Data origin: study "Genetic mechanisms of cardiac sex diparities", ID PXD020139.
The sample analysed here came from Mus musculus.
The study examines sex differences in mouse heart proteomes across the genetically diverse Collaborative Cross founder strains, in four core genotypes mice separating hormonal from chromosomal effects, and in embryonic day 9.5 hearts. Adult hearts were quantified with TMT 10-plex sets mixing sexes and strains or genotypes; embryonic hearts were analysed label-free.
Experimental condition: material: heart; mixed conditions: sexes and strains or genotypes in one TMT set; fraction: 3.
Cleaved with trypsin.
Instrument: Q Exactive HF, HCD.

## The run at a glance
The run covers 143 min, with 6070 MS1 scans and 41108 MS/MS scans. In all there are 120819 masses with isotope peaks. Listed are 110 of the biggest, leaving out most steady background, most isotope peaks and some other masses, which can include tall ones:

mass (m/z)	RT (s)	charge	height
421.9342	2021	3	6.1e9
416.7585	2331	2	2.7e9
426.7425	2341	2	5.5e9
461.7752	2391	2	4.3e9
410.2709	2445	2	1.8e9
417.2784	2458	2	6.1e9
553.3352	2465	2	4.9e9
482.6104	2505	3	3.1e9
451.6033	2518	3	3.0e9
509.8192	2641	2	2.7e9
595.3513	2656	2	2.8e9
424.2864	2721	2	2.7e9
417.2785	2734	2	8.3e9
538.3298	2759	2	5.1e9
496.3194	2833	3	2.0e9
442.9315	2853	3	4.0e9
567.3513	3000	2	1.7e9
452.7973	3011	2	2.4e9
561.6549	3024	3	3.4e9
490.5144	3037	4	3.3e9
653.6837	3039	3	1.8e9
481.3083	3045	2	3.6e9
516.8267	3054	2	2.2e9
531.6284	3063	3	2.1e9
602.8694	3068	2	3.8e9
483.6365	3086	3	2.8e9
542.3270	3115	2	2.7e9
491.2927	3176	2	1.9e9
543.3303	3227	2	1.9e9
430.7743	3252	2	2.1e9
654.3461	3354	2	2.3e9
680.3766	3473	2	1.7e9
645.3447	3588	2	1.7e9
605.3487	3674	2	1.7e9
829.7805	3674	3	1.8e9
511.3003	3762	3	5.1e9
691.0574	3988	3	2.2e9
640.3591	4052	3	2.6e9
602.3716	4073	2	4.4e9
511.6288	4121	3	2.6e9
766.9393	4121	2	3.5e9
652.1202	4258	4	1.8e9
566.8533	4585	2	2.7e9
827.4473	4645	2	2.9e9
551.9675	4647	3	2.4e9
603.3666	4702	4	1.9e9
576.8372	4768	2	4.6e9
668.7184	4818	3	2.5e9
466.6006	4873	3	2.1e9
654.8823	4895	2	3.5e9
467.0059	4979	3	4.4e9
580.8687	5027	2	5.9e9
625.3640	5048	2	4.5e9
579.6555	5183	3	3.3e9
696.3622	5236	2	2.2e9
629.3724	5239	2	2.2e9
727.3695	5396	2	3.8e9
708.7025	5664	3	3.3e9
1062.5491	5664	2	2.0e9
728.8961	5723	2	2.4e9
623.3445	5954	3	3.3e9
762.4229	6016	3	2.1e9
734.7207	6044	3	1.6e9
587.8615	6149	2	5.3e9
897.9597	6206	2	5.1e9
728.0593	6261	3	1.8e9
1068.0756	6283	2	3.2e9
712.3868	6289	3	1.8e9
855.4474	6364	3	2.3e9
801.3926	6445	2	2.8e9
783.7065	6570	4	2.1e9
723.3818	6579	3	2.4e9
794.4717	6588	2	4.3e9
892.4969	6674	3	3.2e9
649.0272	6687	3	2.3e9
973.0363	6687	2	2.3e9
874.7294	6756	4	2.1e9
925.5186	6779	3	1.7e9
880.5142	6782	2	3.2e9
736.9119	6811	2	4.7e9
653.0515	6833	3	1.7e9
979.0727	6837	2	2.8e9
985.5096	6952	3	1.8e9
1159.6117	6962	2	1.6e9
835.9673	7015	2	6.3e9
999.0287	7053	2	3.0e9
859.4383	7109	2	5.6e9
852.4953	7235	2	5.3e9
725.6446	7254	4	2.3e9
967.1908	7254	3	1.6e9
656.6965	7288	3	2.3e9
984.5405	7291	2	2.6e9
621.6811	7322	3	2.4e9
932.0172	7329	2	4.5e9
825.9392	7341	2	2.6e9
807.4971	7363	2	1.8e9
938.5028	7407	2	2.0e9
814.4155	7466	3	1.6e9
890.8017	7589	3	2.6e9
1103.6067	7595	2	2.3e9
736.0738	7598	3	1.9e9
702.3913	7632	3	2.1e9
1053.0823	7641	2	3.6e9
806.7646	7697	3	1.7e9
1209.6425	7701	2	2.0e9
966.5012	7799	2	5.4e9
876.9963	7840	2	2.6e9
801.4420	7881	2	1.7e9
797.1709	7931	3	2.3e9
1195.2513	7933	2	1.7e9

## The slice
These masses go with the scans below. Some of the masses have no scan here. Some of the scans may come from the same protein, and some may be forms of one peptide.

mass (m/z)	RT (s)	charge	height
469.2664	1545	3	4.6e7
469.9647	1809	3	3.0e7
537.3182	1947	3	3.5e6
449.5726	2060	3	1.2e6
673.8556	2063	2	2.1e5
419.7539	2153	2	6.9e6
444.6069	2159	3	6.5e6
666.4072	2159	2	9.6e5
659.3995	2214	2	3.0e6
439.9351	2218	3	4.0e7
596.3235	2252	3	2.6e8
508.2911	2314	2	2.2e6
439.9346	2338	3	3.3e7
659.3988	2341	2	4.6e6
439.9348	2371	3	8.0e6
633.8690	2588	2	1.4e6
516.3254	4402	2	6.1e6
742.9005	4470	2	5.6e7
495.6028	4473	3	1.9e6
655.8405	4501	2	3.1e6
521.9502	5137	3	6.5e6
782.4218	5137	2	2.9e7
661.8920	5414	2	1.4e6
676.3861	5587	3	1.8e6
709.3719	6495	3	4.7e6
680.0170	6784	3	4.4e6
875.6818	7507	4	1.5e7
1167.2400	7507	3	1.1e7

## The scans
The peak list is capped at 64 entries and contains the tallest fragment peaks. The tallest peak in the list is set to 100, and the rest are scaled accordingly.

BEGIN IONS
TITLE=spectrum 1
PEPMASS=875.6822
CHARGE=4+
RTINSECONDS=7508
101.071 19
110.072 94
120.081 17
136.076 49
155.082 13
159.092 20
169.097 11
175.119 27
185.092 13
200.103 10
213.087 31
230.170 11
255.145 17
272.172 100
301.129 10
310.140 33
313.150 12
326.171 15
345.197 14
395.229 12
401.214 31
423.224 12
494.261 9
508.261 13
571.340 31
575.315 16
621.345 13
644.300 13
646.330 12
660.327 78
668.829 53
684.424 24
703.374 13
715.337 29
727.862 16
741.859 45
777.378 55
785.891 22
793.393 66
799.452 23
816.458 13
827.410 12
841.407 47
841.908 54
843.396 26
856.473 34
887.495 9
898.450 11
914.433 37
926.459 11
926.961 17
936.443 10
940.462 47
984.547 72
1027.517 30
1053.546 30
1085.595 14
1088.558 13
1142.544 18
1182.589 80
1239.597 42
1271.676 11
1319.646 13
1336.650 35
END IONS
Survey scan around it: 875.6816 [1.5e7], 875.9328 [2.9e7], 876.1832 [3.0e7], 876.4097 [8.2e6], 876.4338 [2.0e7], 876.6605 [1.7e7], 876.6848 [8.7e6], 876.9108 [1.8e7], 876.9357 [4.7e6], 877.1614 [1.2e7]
What it could be:
1. [TMT6plex]-DYLGDFIEHYAQLGPSQPPDLAQAQDEPR (99%)
Source protein: Transcriptional activator protein Pur-alpha (Pura, P42669)
Peak assignments: 175.119 [y1], 272.172 [y2], 401.214 [y3], 644.300 [y5], 715.337 [y6], 843.396 [y7], 914.433 [y8], 1027.517 [y9], 1142.544 [y10], 1239.597 [y11], 1336.650 [y12], 668.829 [y12++], 345.197 [b1], 508.261 [b2], 621.345 [b3], 793.393 [b5], 940.462 [b6], 1053.546 [b7], 1182.589 [b8], 1319.646 [b9], 660.327 [b9++], 741.859 [b10++], 777.378 [b11++], 841.407 [b12++], 926.459 [b14++], 255.145 [y2-NH3], 155.082 [internal GP], 185.092 [internal PS], 200.103 [internal AQ], 213.087 [internal PD], 301.129 [internal HY], 310.140 [internal PPD], 313.150 [internal PSQ], 326.171 [internal PDL], 423.224 [internal PPDL], 494.261 [internal PPDLA], 101.071 [immonium Q], 110.072 [immonium H], 120.081 [immonium F], 136.076 [immonium Y], 230.170 [intact tag], 841.908 [b12++ iso1], 926.961 [b14++ iso1]

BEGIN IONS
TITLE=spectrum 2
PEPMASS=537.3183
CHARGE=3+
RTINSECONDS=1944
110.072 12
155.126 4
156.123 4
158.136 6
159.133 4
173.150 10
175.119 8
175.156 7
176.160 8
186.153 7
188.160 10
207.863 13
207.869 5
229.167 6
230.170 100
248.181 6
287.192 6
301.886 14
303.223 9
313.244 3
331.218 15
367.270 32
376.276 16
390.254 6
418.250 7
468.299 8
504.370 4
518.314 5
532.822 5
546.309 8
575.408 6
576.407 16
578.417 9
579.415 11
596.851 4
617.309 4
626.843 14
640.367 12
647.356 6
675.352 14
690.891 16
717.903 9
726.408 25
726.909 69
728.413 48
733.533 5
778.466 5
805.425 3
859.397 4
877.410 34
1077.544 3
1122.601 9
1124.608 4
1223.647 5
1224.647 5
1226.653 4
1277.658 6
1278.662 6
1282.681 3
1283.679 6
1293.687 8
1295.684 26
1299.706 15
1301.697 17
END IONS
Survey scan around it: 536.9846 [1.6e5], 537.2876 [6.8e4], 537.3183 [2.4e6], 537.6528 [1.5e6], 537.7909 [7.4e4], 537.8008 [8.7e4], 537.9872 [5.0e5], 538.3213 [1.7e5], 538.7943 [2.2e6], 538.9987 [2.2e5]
What it could be:
1. [TMT6plex]-TSQESDK[TMT6plex]K[TMT6plex] (99%)
Source protein: Alpha-protein kinase 3 (Alpk3, Q924C5)
Peak assignments: 376.276 [y1], 733.533 [y2], 367.270 [y2++], 468.299 [y4++], 532.822 [y5++], 596.851 [y6++], 640.367 [y7++], 331.218 [b1], 418.250 [b2], 546.309 [b3], 675.352 [b4], 877.410 [b6], 859.397 [b6-H2O], 303.223 [a1], 390.254 [a2], 518.314 [a3], 647.356 [a4], 230.170 [intact tag]

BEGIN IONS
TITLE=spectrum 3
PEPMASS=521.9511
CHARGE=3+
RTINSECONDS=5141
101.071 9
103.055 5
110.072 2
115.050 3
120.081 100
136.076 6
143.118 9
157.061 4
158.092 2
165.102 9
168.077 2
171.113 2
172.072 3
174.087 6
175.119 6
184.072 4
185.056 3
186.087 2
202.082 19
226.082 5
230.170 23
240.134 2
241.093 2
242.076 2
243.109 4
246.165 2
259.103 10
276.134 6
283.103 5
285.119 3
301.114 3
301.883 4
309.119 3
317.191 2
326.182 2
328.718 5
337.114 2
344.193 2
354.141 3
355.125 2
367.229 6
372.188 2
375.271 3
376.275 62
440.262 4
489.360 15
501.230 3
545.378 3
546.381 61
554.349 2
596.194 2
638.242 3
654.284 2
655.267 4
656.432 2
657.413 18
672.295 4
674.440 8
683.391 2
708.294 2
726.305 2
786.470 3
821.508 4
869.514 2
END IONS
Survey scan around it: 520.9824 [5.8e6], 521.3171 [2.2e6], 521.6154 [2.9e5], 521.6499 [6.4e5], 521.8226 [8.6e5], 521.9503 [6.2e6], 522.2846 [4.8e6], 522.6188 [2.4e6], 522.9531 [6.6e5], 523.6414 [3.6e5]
What it could be:
1. NSGIENGAFQGLK[TMT6plex] (99%)
Source protein: Decorin (Dcn, P28654)
Peak assignments: 376.275 [y1], 489.360 [y2], 546.381 [y3], 674.440 [y4], 821.508 [y5], 202.082 [b2], 259.103 [b3], 372.188 [b4], 501.230 [b5], 672.295 [b7], 656.432 [y4-H2O], 657.413 [y4-NH3], 184.072 [b2-H2O], 185.056 [b2-NH3], 241.093 [b3-H2O], 242.076 [b3-NH3], 654.284 [b7-H2O], 655.267 [b7-NH3], 726.305 [b8-NH3], 174.087 [a2], 344.193 [a4], 143.118 [internal GI-CO], 158.092 [internal QG-CO], 171.113 [internal GI], 172.072 [internal NG], 186.087 [internal QG], 243.109 [internal NGA], 276.134 [internal FQ], 283.103 [internal ENG-H2O], 301.114 [internal ENG], 101.071 [immonium Q], 120.081 [immonium F], 230.170 [intact tag]

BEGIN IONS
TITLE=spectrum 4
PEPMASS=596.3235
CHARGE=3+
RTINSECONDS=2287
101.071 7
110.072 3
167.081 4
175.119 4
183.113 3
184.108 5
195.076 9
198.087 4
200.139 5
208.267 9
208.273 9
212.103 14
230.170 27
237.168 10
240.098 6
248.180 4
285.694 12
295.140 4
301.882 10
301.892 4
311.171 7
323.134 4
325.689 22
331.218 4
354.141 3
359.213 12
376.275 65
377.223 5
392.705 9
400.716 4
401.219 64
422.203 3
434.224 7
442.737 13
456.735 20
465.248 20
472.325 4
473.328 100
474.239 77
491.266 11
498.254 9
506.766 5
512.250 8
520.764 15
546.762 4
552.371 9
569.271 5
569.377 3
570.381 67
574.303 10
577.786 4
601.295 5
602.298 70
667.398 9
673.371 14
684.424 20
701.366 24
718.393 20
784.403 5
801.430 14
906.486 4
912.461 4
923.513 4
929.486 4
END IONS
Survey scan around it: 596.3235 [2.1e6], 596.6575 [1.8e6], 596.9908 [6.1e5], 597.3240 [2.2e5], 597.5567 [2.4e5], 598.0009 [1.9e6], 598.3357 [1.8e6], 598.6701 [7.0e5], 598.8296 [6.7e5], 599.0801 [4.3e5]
What it could be: no confident match

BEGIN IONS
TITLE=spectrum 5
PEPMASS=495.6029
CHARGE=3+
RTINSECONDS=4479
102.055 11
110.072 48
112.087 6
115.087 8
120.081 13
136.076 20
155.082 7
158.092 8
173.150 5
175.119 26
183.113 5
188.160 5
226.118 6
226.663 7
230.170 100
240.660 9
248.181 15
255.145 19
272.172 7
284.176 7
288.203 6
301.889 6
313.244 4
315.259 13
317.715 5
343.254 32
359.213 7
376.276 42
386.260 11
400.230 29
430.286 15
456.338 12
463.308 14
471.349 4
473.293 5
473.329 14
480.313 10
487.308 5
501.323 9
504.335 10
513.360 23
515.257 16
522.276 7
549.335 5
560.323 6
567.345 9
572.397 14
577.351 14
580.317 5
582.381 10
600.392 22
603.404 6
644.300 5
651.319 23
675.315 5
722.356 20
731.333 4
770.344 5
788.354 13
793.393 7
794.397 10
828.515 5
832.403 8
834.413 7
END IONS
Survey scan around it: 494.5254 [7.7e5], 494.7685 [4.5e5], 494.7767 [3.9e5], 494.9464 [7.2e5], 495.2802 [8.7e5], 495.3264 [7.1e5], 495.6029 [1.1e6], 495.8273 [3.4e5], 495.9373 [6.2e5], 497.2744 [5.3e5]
What it could be:
1. [TMT6plex]-LLGSPGSEDGAPR (99%)
Source protein: (3R)-3-hydroxyacyl-CoA dehydrogenase (Hsd17b8, P50171)
Peak assignments: 175.119 [y1], 272.172 [y2], 400.230 [y4], 515.257 [y5], 644.300 [y6], 731.333 [y7], 788.354 [y8], 343.254 [b1], 456.338 [b2], 513.360 [b3], 600.392 [b4], 158.092 [y1-NH3], 255.145 [y2-NH3], 770.344 [y8-H2O], 582.381 [b4-H2O], 315.259 [a1], 572.397 [a4], 226.118 [internal GAP], 102.055 [immonium E], 112.087 [immonium R-NH3], 230.170 [intact tag]

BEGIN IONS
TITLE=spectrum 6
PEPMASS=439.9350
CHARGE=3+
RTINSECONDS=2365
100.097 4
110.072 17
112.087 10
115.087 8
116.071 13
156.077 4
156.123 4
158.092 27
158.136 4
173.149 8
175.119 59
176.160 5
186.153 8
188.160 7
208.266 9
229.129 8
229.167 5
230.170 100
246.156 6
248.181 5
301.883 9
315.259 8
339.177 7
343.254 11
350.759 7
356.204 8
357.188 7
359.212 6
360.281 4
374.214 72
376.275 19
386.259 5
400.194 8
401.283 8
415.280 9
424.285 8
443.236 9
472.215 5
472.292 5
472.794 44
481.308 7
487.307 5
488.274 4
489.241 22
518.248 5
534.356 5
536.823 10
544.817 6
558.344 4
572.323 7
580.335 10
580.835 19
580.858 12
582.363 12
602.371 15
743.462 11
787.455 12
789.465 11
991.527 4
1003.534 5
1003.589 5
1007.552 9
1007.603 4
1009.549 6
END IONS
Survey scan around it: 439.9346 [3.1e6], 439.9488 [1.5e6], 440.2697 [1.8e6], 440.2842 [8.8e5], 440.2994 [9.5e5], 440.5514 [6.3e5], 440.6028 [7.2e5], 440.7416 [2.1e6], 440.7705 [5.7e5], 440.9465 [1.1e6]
What it could be:
1. [TMT6plex]-LK[TMT6plex]EENAR (95%)
Source protein: Coiled-coil domain-containing protein 89 (Ccdc89, Q9DA73)
Peak assignments: 175.119 [y1], 246.156 [y2], 489.241 [y4], 488.274 [y6++], 343.254 [b1], 350.759 [b2++], 415.280 [b3++], 536.823 [b5++], 158.092 [y1-NH3], 229.129 [y2-NH3], 472.215 [y4-NH3], 315.259 [a1], 112.087 [immonium R-NH3], 230.170 [intact tag]

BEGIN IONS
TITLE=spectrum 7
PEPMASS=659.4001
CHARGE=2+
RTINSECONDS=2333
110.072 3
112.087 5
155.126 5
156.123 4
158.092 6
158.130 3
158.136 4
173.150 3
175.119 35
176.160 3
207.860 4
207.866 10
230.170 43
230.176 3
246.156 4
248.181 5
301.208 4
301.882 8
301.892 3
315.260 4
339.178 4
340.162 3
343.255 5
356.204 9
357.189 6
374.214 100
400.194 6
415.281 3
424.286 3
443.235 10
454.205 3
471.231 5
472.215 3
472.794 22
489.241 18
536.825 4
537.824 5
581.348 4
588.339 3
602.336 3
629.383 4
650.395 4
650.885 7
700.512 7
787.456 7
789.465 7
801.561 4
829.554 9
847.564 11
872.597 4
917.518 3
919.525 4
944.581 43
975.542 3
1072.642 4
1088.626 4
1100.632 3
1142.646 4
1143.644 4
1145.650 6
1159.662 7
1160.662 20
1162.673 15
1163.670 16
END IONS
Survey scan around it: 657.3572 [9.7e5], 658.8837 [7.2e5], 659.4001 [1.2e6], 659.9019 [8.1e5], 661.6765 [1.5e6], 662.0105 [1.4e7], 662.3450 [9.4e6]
The same neutral mass as scan 6, in a different charge state. Recurring here: that scan's b1, b5++, y1, y2 and y4.
What it could be:
1. [TMT6plex]-LK[TMT6plex]EENAR (95%)
Source protein: Coiled-coil domain-containing protein 89 (Ccdc89, Q9DA73)
Peak assignments: 175.119 [y1], 246.156 [y2], 489.241 [y4], 975.542 [y6], 343.255 [b1], 700.512 [b2], 829.554 [b3], 1072.642 [b5], 536.825 [b5++], 158.092 [y1-NH3], 471.231 [y4-H2O], 472.215 [y4-NH3], 315.260 [a1], 801.561 [a3], 650.395 [p-H2O++], 650.885 [p-NH3++], 112.087 [immonium R-NH3], 230.170 [intact tag]

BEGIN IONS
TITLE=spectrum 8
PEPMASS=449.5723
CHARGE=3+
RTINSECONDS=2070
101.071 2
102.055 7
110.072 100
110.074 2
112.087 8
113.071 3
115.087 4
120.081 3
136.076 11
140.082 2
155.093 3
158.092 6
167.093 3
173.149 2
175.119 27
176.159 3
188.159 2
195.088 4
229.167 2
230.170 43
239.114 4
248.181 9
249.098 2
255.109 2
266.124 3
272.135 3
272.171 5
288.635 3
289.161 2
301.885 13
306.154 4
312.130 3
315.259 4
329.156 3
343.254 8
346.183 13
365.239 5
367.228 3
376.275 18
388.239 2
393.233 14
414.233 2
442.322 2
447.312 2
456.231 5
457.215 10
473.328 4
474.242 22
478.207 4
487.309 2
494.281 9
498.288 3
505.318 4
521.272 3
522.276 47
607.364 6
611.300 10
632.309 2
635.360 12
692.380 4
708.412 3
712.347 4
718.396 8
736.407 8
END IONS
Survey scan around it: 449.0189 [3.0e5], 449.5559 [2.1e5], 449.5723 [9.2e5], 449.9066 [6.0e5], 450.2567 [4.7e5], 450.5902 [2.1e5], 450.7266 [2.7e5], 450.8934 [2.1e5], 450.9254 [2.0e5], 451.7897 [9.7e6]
What it could be:
1. [TMT6plex]-YEITHQGNR (99%)
Source protein: Alpha-protein kinase 3 (Alpk3, Q924C5)
Peak assignments: 175.119 [y1], 289.161 [y2], 346.183 [y3], 474.242 [y4], 611.300 [y5], 306.154 [y5++], 712.347 [y6], 393.233 [b1], 522.276 [b2], 635.360 [b3], 736.407 [b4], 158.092 [y1-NH3], 272.135 [y2-NH3], 329.156 [y3-NH3], 456.231 [y4-H2O], 457.215 [y4-NH3], 718.396 [b4-H2O], 365.239 [a1], 494.281 [a2], 607.364 [a3], 708.412 [a4], 239.114 [internal TH], 266.124 [internal HQ], 101.071 [immonium Q], 102.055 [immonium E], 110.072 [immonium H], 112.087 [immonium R-NH3], 136.076 [immonium Y], 230.170 [intact tag]

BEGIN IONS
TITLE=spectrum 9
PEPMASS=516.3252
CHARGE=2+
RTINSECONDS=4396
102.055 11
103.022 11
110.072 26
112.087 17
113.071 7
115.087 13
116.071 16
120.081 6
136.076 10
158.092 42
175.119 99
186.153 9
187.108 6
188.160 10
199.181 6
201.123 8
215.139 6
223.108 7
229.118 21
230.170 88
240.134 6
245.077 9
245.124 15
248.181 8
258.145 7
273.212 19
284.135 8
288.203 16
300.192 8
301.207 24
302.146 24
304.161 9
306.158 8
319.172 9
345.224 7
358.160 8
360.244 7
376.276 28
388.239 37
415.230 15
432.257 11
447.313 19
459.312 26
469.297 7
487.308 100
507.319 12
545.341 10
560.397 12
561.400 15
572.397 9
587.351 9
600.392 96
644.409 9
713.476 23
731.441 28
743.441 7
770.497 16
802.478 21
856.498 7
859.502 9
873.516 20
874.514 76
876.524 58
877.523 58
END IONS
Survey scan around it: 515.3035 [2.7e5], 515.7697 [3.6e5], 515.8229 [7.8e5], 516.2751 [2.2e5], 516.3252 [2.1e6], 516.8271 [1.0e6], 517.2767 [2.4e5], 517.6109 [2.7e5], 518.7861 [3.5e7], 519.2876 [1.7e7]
What it could be:
1. [TMT6plex]-ASVLLGSR (99%)
Source protein: Nuclear pore complex protein Nup93 (Nup93, Q8BJ71)
Peak assignments: 175.119 [y1], 319.172 [y3], 432.257 [y4], 545.341 [y5], 644.409 [y6], 731.441 [y7], 301.207 [b1], 388.239 [b2], 487.308 [b3], 600.392 [b4], 713.476 [b5], 770.497 [b6], 158.092 [y1-NH3], 245.124 [y2-NH3], 302.146 [y3-NH3], 415.230 [y4-NH3], 469.297 [b3-H2O], 273.212 [a1], 360.244 [a2], 459.312 [a3], 572.397 [a4], 507.319 [p-H2O++], 187.108 [internal SV], 240.134 [internal LGS-H2O], 258.145 [internal LGS], 300.192 [internal SVL], 112.087 [immonium R-NH3], 230.170 [intact tag]

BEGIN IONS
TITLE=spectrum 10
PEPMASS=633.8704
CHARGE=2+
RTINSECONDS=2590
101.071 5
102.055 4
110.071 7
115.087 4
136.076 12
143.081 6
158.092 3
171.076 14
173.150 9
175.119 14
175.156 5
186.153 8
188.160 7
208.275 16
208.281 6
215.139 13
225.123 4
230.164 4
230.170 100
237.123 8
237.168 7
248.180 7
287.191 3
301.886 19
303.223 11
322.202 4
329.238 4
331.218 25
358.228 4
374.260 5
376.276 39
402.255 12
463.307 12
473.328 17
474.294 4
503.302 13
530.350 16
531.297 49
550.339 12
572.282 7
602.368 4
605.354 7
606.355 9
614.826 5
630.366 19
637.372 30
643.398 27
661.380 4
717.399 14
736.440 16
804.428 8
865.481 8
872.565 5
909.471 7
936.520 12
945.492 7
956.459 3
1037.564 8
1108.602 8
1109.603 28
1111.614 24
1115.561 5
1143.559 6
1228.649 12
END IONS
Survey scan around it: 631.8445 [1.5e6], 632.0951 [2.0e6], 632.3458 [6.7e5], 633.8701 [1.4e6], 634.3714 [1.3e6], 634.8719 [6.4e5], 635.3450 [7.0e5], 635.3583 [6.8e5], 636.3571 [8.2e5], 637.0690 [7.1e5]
What it could be:
1. [TMT6plex]-TAEVSSSK[TMT6plex] (99%)
Source protein: Vacuolar protein sorting 13D (Vps13d, B1ART2)
Peak assignments: 376.276 [y1], 463.307 [y2], 550.339 [y3], 637.372 [y4], 736.440 [y5], 865.481 [y6], 936.520 [y7], 331.218 [b1], 402.255 [b2], 531.297 [b3], 630.366 [b4], 717.399 [b5], 804.428 [b6], 303.223 [a1], 374.260 [a2], 503.302 [a3], 602.368 [a4], 102.055 [immonium E], 230.170 [intact tag]

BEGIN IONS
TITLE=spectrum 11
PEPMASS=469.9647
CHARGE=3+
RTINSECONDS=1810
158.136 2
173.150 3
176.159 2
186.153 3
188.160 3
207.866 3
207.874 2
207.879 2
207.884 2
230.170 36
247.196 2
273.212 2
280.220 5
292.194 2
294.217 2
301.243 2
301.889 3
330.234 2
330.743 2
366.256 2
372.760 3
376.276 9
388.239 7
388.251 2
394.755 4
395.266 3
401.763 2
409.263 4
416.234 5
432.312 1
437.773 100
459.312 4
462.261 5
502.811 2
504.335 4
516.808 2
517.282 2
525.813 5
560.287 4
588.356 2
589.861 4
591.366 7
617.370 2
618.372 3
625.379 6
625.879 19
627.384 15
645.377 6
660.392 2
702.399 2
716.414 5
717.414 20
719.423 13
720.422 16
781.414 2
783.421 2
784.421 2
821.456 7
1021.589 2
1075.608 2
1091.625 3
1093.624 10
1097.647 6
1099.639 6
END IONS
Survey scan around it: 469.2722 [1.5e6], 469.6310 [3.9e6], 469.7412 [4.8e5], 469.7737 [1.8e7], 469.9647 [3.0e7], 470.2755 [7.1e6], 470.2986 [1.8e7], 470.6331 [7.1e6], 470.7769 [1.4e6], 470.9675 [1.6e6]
What it could be:
1. [TMT6plex]-K[TMT6plex]ETGSAK[TMT6plex] (65%)
2. another sequence or form (35%)
Source protein: DNA mismatch repair protein Msh6 (Msh6, P54276), if the peptide is right
Peak assignments: 376.276 [y1], 591.366 [y4], 821.456 [y6], 294.217 [b1++], 409.263 [b3++], 437.773 [b4++], 516.808 [b6++], 230.170 [intact tag]

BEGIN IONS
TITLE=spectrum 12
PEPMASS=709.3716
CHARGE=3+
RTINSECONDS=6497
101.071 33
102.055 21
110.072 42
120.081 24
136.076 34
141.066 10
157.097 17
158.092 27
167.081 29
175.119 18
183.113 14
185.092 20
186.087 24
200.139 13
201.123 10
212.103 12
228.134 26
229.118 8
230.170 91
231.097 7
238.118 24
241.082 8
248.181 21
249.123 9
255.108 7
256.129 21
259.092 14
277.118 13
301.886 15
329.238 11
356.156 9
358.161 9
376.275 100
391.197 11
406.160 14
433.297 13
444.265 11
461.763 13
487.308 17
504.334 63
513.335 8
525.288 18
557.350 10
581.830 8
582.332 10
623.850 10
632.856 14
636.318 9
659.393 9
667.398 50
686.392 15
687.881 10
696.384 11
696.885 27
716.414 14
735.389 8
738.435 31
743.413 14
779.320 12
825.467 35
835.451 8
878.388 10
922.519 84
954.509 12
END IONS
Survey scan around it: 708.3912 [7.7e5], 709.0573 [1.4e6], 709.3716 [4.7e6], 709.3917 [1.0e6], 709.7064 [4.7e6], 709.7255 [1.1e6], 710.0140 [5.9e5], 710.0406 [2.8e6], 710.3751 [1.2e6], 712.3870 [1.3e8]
What it could be:
1. NASTFEEVVQVPSAYQK[TMT6plex] (99%)
Source protein: Src substrate cortactin (Cttn, Q60598)
Peak assignments: 376.275 [y1], 504.334 [y2], 667.398 [y3], 738.435 [y4], 825.467 [y5], 922.519 [y6], 461.763 [y6++], 186.087 [b2], 779.320 [b7], 878.388 [b8], 487.308 [y2-NH3], 255.108 [b3-H2O], 356.156 [b4-H2O], 158.092 [a2], 157.097 [internal PS-CO], 167.081 [internal PS-H2O], 185.092 [internal PS], 200.139 [internal VQ-CO], 201.123 [internal EV-CO], 228.134 [internal VQ], 229.118 [internal EV], 231.097 [internal EE-CO], 238.118 [internal PSA-H2O], 241.082 [internal EE-H2O], 249.123 [internal TF], 256.129 [internal PSA], 259.092 [internal EE], 277.118 [internal FE], 358.161 [internal EEV], 406.160 [internal FEE], 101.071 [immonium Q], 102.055 [immonium E], 120.081 [immonium F], 136.076 [immonium Y], 230.170 [intact tag]

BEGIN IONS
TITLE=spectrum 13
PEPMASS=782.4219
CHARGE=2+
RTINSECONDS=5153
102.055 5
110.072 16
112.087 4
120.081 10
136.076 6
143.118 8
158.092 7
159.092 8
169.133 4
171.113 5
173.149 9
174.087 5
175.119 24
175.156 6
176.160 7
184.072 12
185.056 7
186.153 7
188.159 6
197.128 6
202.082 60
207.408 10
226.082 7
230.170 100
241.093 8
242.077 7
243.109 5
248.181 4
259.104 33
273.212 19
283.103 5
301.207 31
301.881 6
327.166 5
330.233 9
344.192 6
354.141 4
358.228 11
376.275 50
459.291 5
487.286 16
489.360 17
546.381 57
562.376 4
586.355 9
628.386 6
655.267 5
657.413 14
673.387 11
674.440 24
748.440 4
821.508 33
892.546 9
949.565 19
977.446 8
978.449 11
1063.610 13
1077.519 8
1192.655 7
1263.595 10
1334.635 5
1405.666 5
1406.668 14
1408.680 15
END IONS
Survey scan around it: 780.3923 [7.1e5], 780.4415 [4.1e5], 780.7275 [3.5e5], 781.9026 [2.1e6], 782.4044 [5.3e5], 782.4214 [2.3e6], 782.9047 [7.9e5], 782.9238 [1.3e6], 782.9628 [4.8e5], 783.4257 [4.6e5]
Same neutral mass as scan 3, in a different charge state and at about the same time. The peaks in common include scan 3's b2, b3, y1, y2, y3, y4 and y5.
What it could be:
1. NSGIENGAFQGLK[TMT6plex] (99%)
Source protein: Decorin (Dcn, P28654)
Peak assignments: 376.275 [y1], 489.360 [y2], 546.381 [y3], 674.440 [y4], 821.508 [y5], 892.546 [y6], 949.565 [y7], 1063.610 [y8], 1192.655 [y9], 202.082 [b2], 259.104 [b3], 657.413 [y4-NH3], 184.072 [b2-H2O], 185.056 [b2-NH3], 241.093 [b3-H2O], 242.077 [b3-NH3], 655.267 [b7-NH3], 174.087 [a2], 143.118 [internal GI-CO], 171.113 [internal GI], 243.109 [internal NGA], 102.055 [immonium E], 120.081 [immonium F], 230.170 [intact tag]

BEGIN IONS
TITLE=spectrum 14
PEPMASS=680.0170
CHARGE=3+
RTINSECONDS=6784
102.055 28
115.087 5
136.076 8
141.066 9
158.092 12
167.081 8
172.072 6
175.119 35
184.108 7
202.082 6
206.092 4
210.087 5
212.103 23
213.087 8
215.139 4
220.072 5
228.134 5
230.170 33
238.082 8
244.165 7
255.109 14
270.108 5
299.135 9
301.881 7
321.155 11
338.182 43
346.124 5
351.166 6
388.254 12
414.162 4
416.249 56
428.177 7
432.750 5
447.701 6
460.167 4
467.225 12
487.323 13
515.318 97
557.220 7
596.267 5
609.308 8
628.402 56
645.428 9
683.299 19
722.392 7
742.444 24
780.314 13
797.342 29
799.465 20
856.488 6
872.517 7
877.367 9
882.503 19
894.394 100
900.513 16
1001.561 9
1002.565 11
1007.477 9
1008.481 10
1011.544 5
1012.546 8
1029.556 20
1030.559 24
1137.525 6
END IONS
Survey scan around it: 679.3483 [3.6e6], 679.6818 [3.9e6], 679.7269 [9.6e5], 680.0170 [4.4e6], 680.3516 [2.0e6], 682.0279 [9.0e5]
What it could be: unknown
Seems to contain ions of: [TMT6plex]-WVLNGTELPNSEEYR/3 at m/z 679.35, with 175.119 [y1], 338.182 [y2], 467.225 [y3], 515.318 [b2], 596.267 [y4], 628.402 [b3], 683.299 [y5], 742.444 [b4], 797.342 [y6], 799.465 [b5], 894.394 [y7], 900.513 [b6], 1007.477 [y8], 1029.556 [b7]

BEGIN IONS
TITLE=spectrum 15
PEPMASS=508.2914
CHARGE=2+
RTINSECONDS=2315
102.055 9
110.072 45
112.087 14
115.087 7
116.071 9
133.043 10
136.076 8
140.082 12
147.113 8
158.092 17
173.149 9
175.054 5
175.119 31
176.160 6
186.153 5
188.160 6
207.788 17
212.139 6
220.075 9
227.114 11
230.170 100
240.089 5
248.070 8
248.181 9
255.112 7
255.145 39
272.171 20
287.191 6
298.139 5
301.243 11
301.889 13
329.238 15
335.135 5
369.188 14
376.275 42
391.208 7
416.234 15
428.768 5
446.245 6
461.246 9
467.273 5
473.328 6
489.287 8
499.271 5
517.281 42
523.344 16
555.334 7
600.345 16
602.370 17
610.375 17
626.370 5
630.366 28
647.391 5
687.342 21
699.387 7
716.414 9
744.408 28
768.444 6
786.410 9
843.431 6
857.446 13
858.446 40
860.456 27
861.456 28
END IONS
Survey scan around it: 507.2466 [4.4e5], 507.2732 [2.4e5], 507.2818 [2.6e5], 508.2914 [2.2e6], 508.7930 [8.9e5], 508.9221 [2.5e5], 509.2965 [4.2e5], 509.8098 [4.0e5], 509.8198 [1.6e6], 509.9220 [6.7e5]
What it could be:
1. [TMT6plex]-GETLNPR (99%)
Source protein: Retinol dehydrogenase 13 (Rdh13, Q8CEE7)
Peak assignments: 175.119 [y1], 272.171 [y2], 600.345 [y5], 287.191 [b1], 416.234 [b2], 517.281 [b3], 630.366 [b4], 744.408 [b5], 158.092 [y1-NH3], 255.145 [y2-NH3], 369.188 [y3-NH3], 499.271 [b3-H2O], 489.287 [a3], 602.370 [a4], 716.414 [a5], 102.055 [immonium E], 112.087 [immonium R-NH3], 230.170 [intact tag]

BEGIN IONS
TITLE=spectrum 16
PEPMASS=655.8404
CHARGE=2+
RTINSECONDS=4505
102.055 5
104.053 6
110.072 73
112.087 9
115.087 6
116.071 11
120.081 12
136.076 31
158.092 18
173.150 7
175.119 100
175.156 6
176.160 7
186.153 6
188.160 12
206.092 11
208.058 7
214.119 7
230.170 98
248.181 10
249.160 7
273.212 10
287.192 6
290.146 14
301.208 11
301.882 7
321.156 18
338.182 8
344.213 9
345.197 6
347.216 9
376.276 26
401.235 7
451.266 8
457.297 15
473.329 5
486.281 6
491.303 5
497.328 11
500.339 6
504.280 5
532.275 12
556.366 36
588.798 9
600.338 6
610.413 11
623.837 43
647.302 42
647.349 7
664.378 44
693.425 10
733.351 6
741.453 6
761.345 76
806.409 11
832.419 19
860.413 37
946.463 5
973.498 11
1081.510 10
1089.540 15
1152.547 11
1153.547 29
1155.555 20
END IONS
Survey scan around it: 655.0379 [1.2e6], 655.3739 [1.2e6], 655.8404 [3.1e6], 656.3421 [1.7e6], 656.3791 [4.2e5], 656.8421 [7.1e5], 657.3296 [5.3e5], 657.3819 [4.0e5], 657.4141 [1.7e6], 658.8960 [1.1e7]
What it could be:
1. [TMT6plex]-GGGMDNVLYR (99%)
Source protein: Cytochrome c oxidase subunit 7A1, mitochondrial (Cox7a1, P56392)
Peak assignments: 175.119 [y1], 338.182 [y2], 451.266 [y3], 664.378 [y5], 287.192 [b1], 344.213 [b2], 401.235 [b3], 532.275 [b4], 647.302 [b5], 761.345 [b6], 860.413 [b7], 973.498 [b8], 158.092 [y1-NH3], 321.156 [y2-NH3], 647.349 [y5-NH3], 504.280 [a4], 733.351 [a6], 832.419 [a7], 104.053 [immonium M], 112.087 [immonium R-NH3], 136.076 [immonium Y], 230.170 [intact tag]

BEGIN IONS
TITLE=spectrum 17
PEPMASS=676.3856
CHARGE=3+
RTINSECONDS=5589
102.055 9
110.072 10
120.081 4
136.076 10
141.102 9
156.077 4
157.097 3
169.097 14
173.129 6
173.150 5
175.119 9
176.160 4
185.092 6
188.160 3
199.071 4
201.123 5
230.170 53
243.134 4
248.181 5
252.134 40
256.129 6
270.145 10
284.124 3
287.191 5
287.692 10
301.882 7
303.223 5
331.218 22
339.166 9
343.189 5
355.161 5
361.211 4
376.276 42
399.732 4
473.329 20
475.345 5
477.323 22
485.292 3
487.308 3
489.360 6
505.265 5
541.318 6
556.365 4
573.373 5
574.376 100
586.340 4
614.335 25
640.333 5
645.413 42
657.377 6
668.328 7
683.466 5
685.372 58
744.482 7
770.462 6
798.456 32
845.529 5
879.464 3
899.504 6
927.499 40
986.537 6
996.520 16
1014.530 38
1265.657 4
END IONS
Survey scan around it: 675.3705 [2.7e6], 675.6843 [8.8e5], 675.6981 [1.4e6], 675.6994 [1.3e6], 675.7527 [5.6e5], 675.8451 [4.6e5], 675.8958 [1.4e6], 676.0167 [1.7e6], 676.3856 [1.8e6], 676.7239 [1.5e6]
What it could be:
1. [TMT6plex]-TPGEALESPATVAPTK[TMT6plex] (99%)
Source protein: Alpha-protein kinase 3 (Alpk3, Q924C5)
Peak assignments: 376.276 [y1], 477.323 [y2], 574.376 [y3], 287.692 [y3++], 645.413 [y4], 744.482 [y5], 845.529 [y6], 331.218 [b1], 485.292 [b3], 614.335 [b4], 685.372 [b5], 798.456 [b6], 927.499 [b7], 1014.530 [b8], 556.365 [y3-H2O], 996.520 [b8-H2O], 1265.657 [b11-H2O], 303.223 [a1], 586.340 [a4], 657.377 [a5], 770.462 [a6], 899.504 [a7], 986.537 [a8], 141.102 [internal PA-CO], 157.097 [internal SP-CO], 169.097 [internal PA], 173.129 [internal TV-CO], 185.092 [internal SP], 201.123 [internal TV], 243.134 [internal LE], 252.134 [internal PAT-H2O], 256.129 [internal SPA], 270.145 [internal PAT], 284.124 [internal PGE], 355.161 [internal PGEA], 102.055 [immonium E], 230.170 [intact tag]

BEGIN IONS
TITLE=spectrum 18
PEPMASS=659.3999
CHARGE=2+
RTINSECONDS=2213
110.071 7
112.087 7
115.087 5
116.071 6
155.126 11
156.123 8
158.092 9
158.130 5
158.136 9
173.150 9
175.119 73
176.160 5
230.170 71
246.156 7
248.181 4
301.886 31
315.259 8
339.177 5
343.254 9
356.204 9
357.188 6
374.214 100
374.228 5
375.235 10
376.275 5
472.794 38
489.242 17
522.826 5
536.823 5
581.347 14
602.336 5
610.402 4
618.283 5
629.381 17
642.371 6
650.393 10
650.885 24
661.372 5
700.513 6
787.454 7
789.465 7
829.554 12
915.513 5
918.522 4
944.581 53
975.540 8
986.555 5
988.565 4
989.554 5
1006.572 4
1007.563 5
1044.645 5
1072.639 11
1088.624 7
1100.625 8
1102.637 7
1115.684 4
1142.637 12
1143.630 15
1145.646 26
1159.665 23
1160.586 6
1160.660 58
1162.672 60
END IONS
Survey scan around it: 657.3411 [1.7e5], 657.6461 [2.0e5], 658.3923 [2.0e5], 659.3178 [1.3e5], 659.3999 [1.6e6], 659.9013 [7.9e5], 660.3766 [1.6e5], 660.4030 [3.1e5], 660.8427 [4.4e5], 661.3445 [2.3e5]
The same precursor as scan 7, but 2 min earlier. The peaks in common include that scan's b2, b3, b5, b5++, y1, y2, y4 and y6.
What it could be:
1. [TMT6plex]-LK[TMT6plex]EENAR (95%)
Source protein: Coiled-coil domain-containing protein 89 (Ccdc89, Q9DA73)
Peak assignments: 175.119 [y1], 246.156 [y2], 489.242 [y4], 618.283 [y5], 975.540 [y6], 343.254 [b1], 700.513 [b2], 829.554 [b3], 1072.639 [b5], 536.823 [b5++], 158.092 [y1-NH3], 315.259 [a1], 1044.645 [a5], 650.393 [p-H2O++], 650.885 [p-NH3++], 112.087 [immonium R-NH3], 230.170 [intact tag]

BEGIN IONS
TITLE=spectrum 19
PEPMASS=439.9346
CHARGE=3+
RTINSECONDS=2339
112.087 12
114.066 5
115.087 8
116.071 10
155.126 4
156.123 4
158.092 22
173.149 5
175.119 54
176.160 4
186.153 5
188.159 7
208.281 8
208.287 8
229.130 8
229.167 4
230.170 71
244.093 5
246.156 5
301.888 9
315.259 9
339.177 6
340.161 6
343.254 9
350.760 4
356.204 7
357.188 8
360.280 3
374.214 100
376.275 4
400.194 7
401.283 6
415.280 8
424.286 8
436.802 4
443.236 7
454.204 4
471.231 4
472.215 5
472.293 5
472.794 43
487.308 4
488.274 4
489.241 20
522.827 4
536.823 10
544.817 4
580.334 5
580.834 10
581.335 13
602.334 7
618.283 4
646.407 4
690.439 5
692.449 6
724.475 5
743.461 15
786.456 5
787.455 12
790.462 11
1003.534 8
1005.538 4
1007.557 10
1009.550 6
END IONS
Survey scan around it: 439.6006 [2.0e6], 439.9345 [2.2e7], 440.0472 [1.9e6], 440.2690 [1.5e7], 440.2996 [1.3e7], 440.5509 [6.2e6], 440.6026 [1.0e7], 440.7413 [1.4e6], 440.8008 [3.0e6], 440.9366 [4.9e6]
Same precursor as scan 6 and at about the same time. Recurring here: that scan's b1, b2++, b3++, b5++, y1, y2, y4 and y6++.
What it could be:
1. [TMT6plex]-LK[TMT6plex]EENAR (95%)
Source protein: Coiled-coil domain-containing protein 89 (Ccdc89, Q9DA73)
Peak assignments: 175.119 [y1], 246.156 [y2], 489.241 [y4], 618.283 [y5], 488.274 [y6++], 343.254 [b1], 350.760 [b2++], 415.280 [b3++], 536.823 [b5++], 158.092 [y1-NH3], 229.130 [y2-NH3], 471.231 [y4-H2O], 472.215 [y4-NH3], 315.259 [a1], 112.087 [immonium R-NH3], 230.170 [intact tag]

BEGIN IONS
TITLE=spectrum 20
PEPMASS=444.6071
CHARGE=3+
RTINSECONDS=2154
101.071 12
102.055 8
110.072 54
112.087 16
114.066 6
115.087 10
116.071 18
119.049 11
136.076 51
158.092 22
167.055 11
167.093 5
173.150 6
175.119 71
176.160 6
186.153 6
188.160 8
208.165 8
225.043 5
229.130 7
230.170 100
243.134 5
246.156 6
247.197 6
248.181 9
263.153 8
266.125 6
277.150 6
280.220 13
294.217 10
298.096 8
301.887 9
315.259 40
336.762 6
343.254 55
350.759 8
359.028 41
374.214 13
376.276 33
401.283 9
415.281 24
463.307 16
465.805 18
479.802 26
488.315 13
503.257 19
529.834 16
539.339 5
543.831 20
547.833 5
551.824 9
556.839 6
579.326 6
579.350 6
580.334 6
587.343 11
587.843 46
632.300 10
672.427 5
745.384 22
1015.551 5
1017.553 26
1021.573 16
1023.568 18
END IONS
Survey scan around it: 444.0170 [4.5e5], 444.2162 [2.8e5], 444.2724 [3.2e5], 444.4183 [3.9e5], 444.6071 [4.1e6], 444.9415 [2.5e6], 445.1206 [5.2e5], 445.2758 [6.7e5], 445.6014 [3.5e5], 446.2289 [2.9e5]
What it could be:
1. [TMT6plex]-K[TMT6plex]LEEQAR (99%)
Source protein: Src substrate cortactin (Cttn, Q60598)
Peak assignments: 175.119 [y1], 246.156 [y2], 374.214 [y3], 503.257 [y4], 632.300 [y5], 745.384 [y6], 294.217 [b1++], 350.759 [b2++], 415.281 [b3++], 479.802 [b4++], 543.831 [b5++], 579.350 [b6++], 158.092 [y1-NH3], 229.130 [y2-NH3], 101.071 [immonium Q], 102.055 [immonium E], 112.087 [immonium R-NH3], 230.170 [intact tag]

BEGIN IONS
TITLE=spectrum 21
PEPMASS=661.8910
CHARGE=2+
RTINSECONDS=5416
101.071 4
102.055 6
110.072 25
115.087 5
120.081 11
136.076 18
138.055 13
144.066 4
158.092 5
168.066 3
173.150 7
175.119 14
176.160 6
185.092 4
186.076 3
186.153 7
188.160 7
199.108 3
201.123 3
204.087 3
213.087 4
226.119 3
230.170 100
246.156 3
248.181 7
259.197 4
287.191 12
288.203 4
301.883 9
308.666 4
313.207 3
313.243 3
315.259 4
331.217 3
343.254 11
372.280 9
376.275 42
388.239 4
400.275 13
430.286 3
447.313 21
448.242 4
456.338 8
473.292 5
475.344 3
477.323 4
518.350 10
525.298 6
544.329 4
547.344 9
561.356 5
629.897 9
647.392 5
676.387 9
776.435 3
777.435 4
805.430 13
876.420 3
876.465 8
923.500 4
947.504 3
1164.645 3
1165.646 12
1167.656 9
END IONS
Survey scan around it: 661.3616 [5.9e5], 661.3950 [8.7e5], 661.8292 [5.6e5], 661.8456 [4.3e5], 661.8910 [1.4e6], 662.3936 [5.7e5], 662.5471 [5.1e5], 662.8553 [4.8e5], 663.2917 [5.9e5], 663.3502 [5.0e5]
What it could be:
1. [TMT6plex]-GLFEEAAK[TMT6plex] (99%)
Source protein: Nuclear pore complex protein Nup93 (Nup93, Q8BJ71)
Peak assignments: 376.275 [y1], 447.313 [y2], 518.350 [y3], 647.392 [y4], 776.435 [y5], 923.500 [y6], 287.191 [b1], 400.275 [b2], 547.344 [b3], 676.387 [b4], 805.430 [b5], 876.465 [b6], 947.504 [b7], 430.286 [y2-NH3], 259.197 [a1], 372.280 [a2], 777.435 [a5], 102.055 [immonium E], 120.081 [immonium F], 230.170 [intact tag]

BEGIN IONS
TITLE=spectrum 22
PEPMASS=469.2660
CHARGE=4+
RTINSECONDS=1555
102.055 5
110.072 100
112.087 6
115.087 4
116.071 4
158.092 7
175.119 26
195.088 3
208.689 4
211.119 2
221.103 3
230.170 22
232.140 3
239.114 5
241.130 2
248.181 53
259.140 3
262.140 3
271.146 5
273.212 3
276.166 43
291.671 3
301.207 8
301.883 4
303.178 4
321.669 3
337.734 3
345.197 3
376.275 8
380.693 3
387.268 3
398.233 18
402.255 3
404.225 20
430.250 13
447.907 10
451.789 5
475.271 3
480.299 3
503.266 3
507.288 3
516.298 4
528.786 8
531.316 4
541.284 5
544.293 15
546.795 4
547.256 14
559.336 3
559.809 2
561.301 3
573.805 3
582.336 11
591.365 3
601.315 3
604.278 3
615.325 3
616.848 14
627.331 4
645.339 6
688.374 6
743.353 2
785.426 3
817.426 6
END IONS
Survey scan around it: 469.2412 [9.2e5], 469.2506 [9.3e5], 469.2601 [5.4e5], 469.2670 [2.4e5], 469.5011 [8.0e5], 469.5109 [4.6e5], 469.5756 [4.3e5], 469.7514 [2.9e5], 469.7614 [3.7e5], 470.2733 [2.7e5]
What it could be:
1. [TMT6plex]-SK[TMT6plex]VEGTGDTHARR picked at isotope +2 (90%)
Source protein: Synemin (Synm, Q70IV5)
Peak assignments: 175.119 [y1], 402.255 [y3], 337.734 [b2++], 387.268 [b3++], 451.789 [b4++], 480.299 [b5++], 559.336 [b7++], 616.848 [b8++], 158.092 [y1-NH3], 102.055 [immonium E], 110.072 [immonium H], 112.087 [immonium R-NH3], 230.170 [intact tag]

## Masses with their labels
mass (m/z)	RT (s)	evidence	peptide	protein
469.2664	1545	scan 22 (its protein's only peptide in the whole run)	[TMT6plex]-SK[TMT6plex]VEGTGDTHARR picked at isotope +2	Synm (rests on one peptide)
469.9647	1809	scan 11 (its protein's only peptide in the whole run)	[TMT6plex]-K[TMT6plex]ETGSAK[TMT6plex] (uncertain)	Msh6, if the peptide is right (rests on one peptide)
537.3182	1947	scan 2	[TMT6plex]-TSQESDK[TMT6plex]K[TMT6plex]	Alpk3
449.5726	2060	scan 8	[TMT6plex]-YEITHQGNR	Alpk3
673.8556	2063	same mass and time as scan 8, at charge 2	[TMT6plex]-YEITHQGNR	Alpk3
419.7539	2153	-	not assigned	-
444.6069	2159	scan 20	[TMT6plex]-K[TMT6plex]LEEQAR	Cttn
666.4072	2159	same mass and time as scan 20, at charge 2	[TMT6plex]-K[TMT6plex]LEEQAR	Cttn
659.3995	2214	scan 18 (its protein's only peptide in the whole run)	[TMT6plex]-LK[TMT6plex]EENAR	Ccdc89 (rests on one peptide)
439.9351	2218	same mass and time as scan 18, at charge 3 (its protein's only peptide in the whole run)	[TMT6plex]-LK[TMT6plex]EENAR	Ccdc89 (rests on one peptide)
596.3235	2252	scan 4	not assigned	-
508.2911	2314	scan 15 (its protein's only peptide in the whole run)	[TMT6plex]-GETLNPR	Rdh13 (rests on one peptide)
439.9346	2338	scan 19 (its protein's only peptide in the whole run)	[TMT6plex]-LK[TMT6plex]EENAR	Ccdc89 (rests on one peptide)
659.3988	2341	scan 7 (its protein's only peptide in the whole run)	[TMT6plex]-LK[TMT6plex]EENAR	Ccdc89 (rests on one peptide)
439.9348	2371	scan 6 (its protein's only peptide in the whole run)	[TMT6plex]-LK[TMT6plex]EENAR	Ccdc89 (rests on one peptide)
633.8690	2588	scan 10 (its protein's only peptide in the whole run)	[TMT6plex]-TAEVSSSK[TMT6plex]	Vps13d (rests on one peptide)
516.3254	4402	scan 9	[TMT6plex]-ASVLLGSR	Nup93
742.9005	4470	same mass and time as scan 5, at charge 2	[TMT6plex]-LLGSPGSEDGAPR	Hsd17b8
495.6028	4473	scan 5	[TMT6plex]-LLGSPGSEDGAPR	Hsd17b8
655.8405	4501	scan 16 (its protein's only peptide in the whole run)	[TMT6plex]-GGGMDNVLYR	Cox7a1 (rests on one peptide)
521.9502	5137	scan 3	NSGIENGAFQGLK[TMT6plex]	Dcn
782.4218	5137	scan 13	NSGIENGAFQGLK[TMT6plex]	Dcn
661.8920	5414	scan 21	[TMT6plex]-GLFEEAAK[TMT6plex]	Nup93
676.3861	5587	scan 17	[TMT6plex]-TPGEALESPATVAPTK[TMT6plex]	Alpk3
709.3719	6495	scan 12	NASTFEEVVQVPSAYQK[TMT6plex]	Cttn
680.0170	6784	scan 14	not assigned	-
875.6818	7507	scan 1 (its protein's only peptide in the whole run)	[TMT6plex]-DYLGDFIEHYAQLGPSQPPDLAQAQDEPR	Pura (rests on one peptide)
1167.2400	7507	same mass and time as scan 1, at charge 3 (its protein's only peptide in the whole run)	[TMT6plex]-DYLGDFIEHYAQLGPSQPPDLAQAQDEPR	Pura (rests on one peptide)

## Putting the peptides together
- Scans 2, 8 and 17: 3 peptides of Alpha-protein kinase 3 (Alpk3, Q924C5). These scans cover residues 126-134, 567-582 and 1089-1096 of its 1680 residues.
- Scans 9 and 21: 2 peptides of Nuclear pore complex protein Nup93 (Nup93, Q8BJ71). These scans cover residues 60-67 and 620-627 of its 819 residues.
- Scans 12 and 20: 2 peptides of Src substrate cortactin (Cttn, Q60598). These scans cover residues 320-336 and 390-396 of its 546 residues.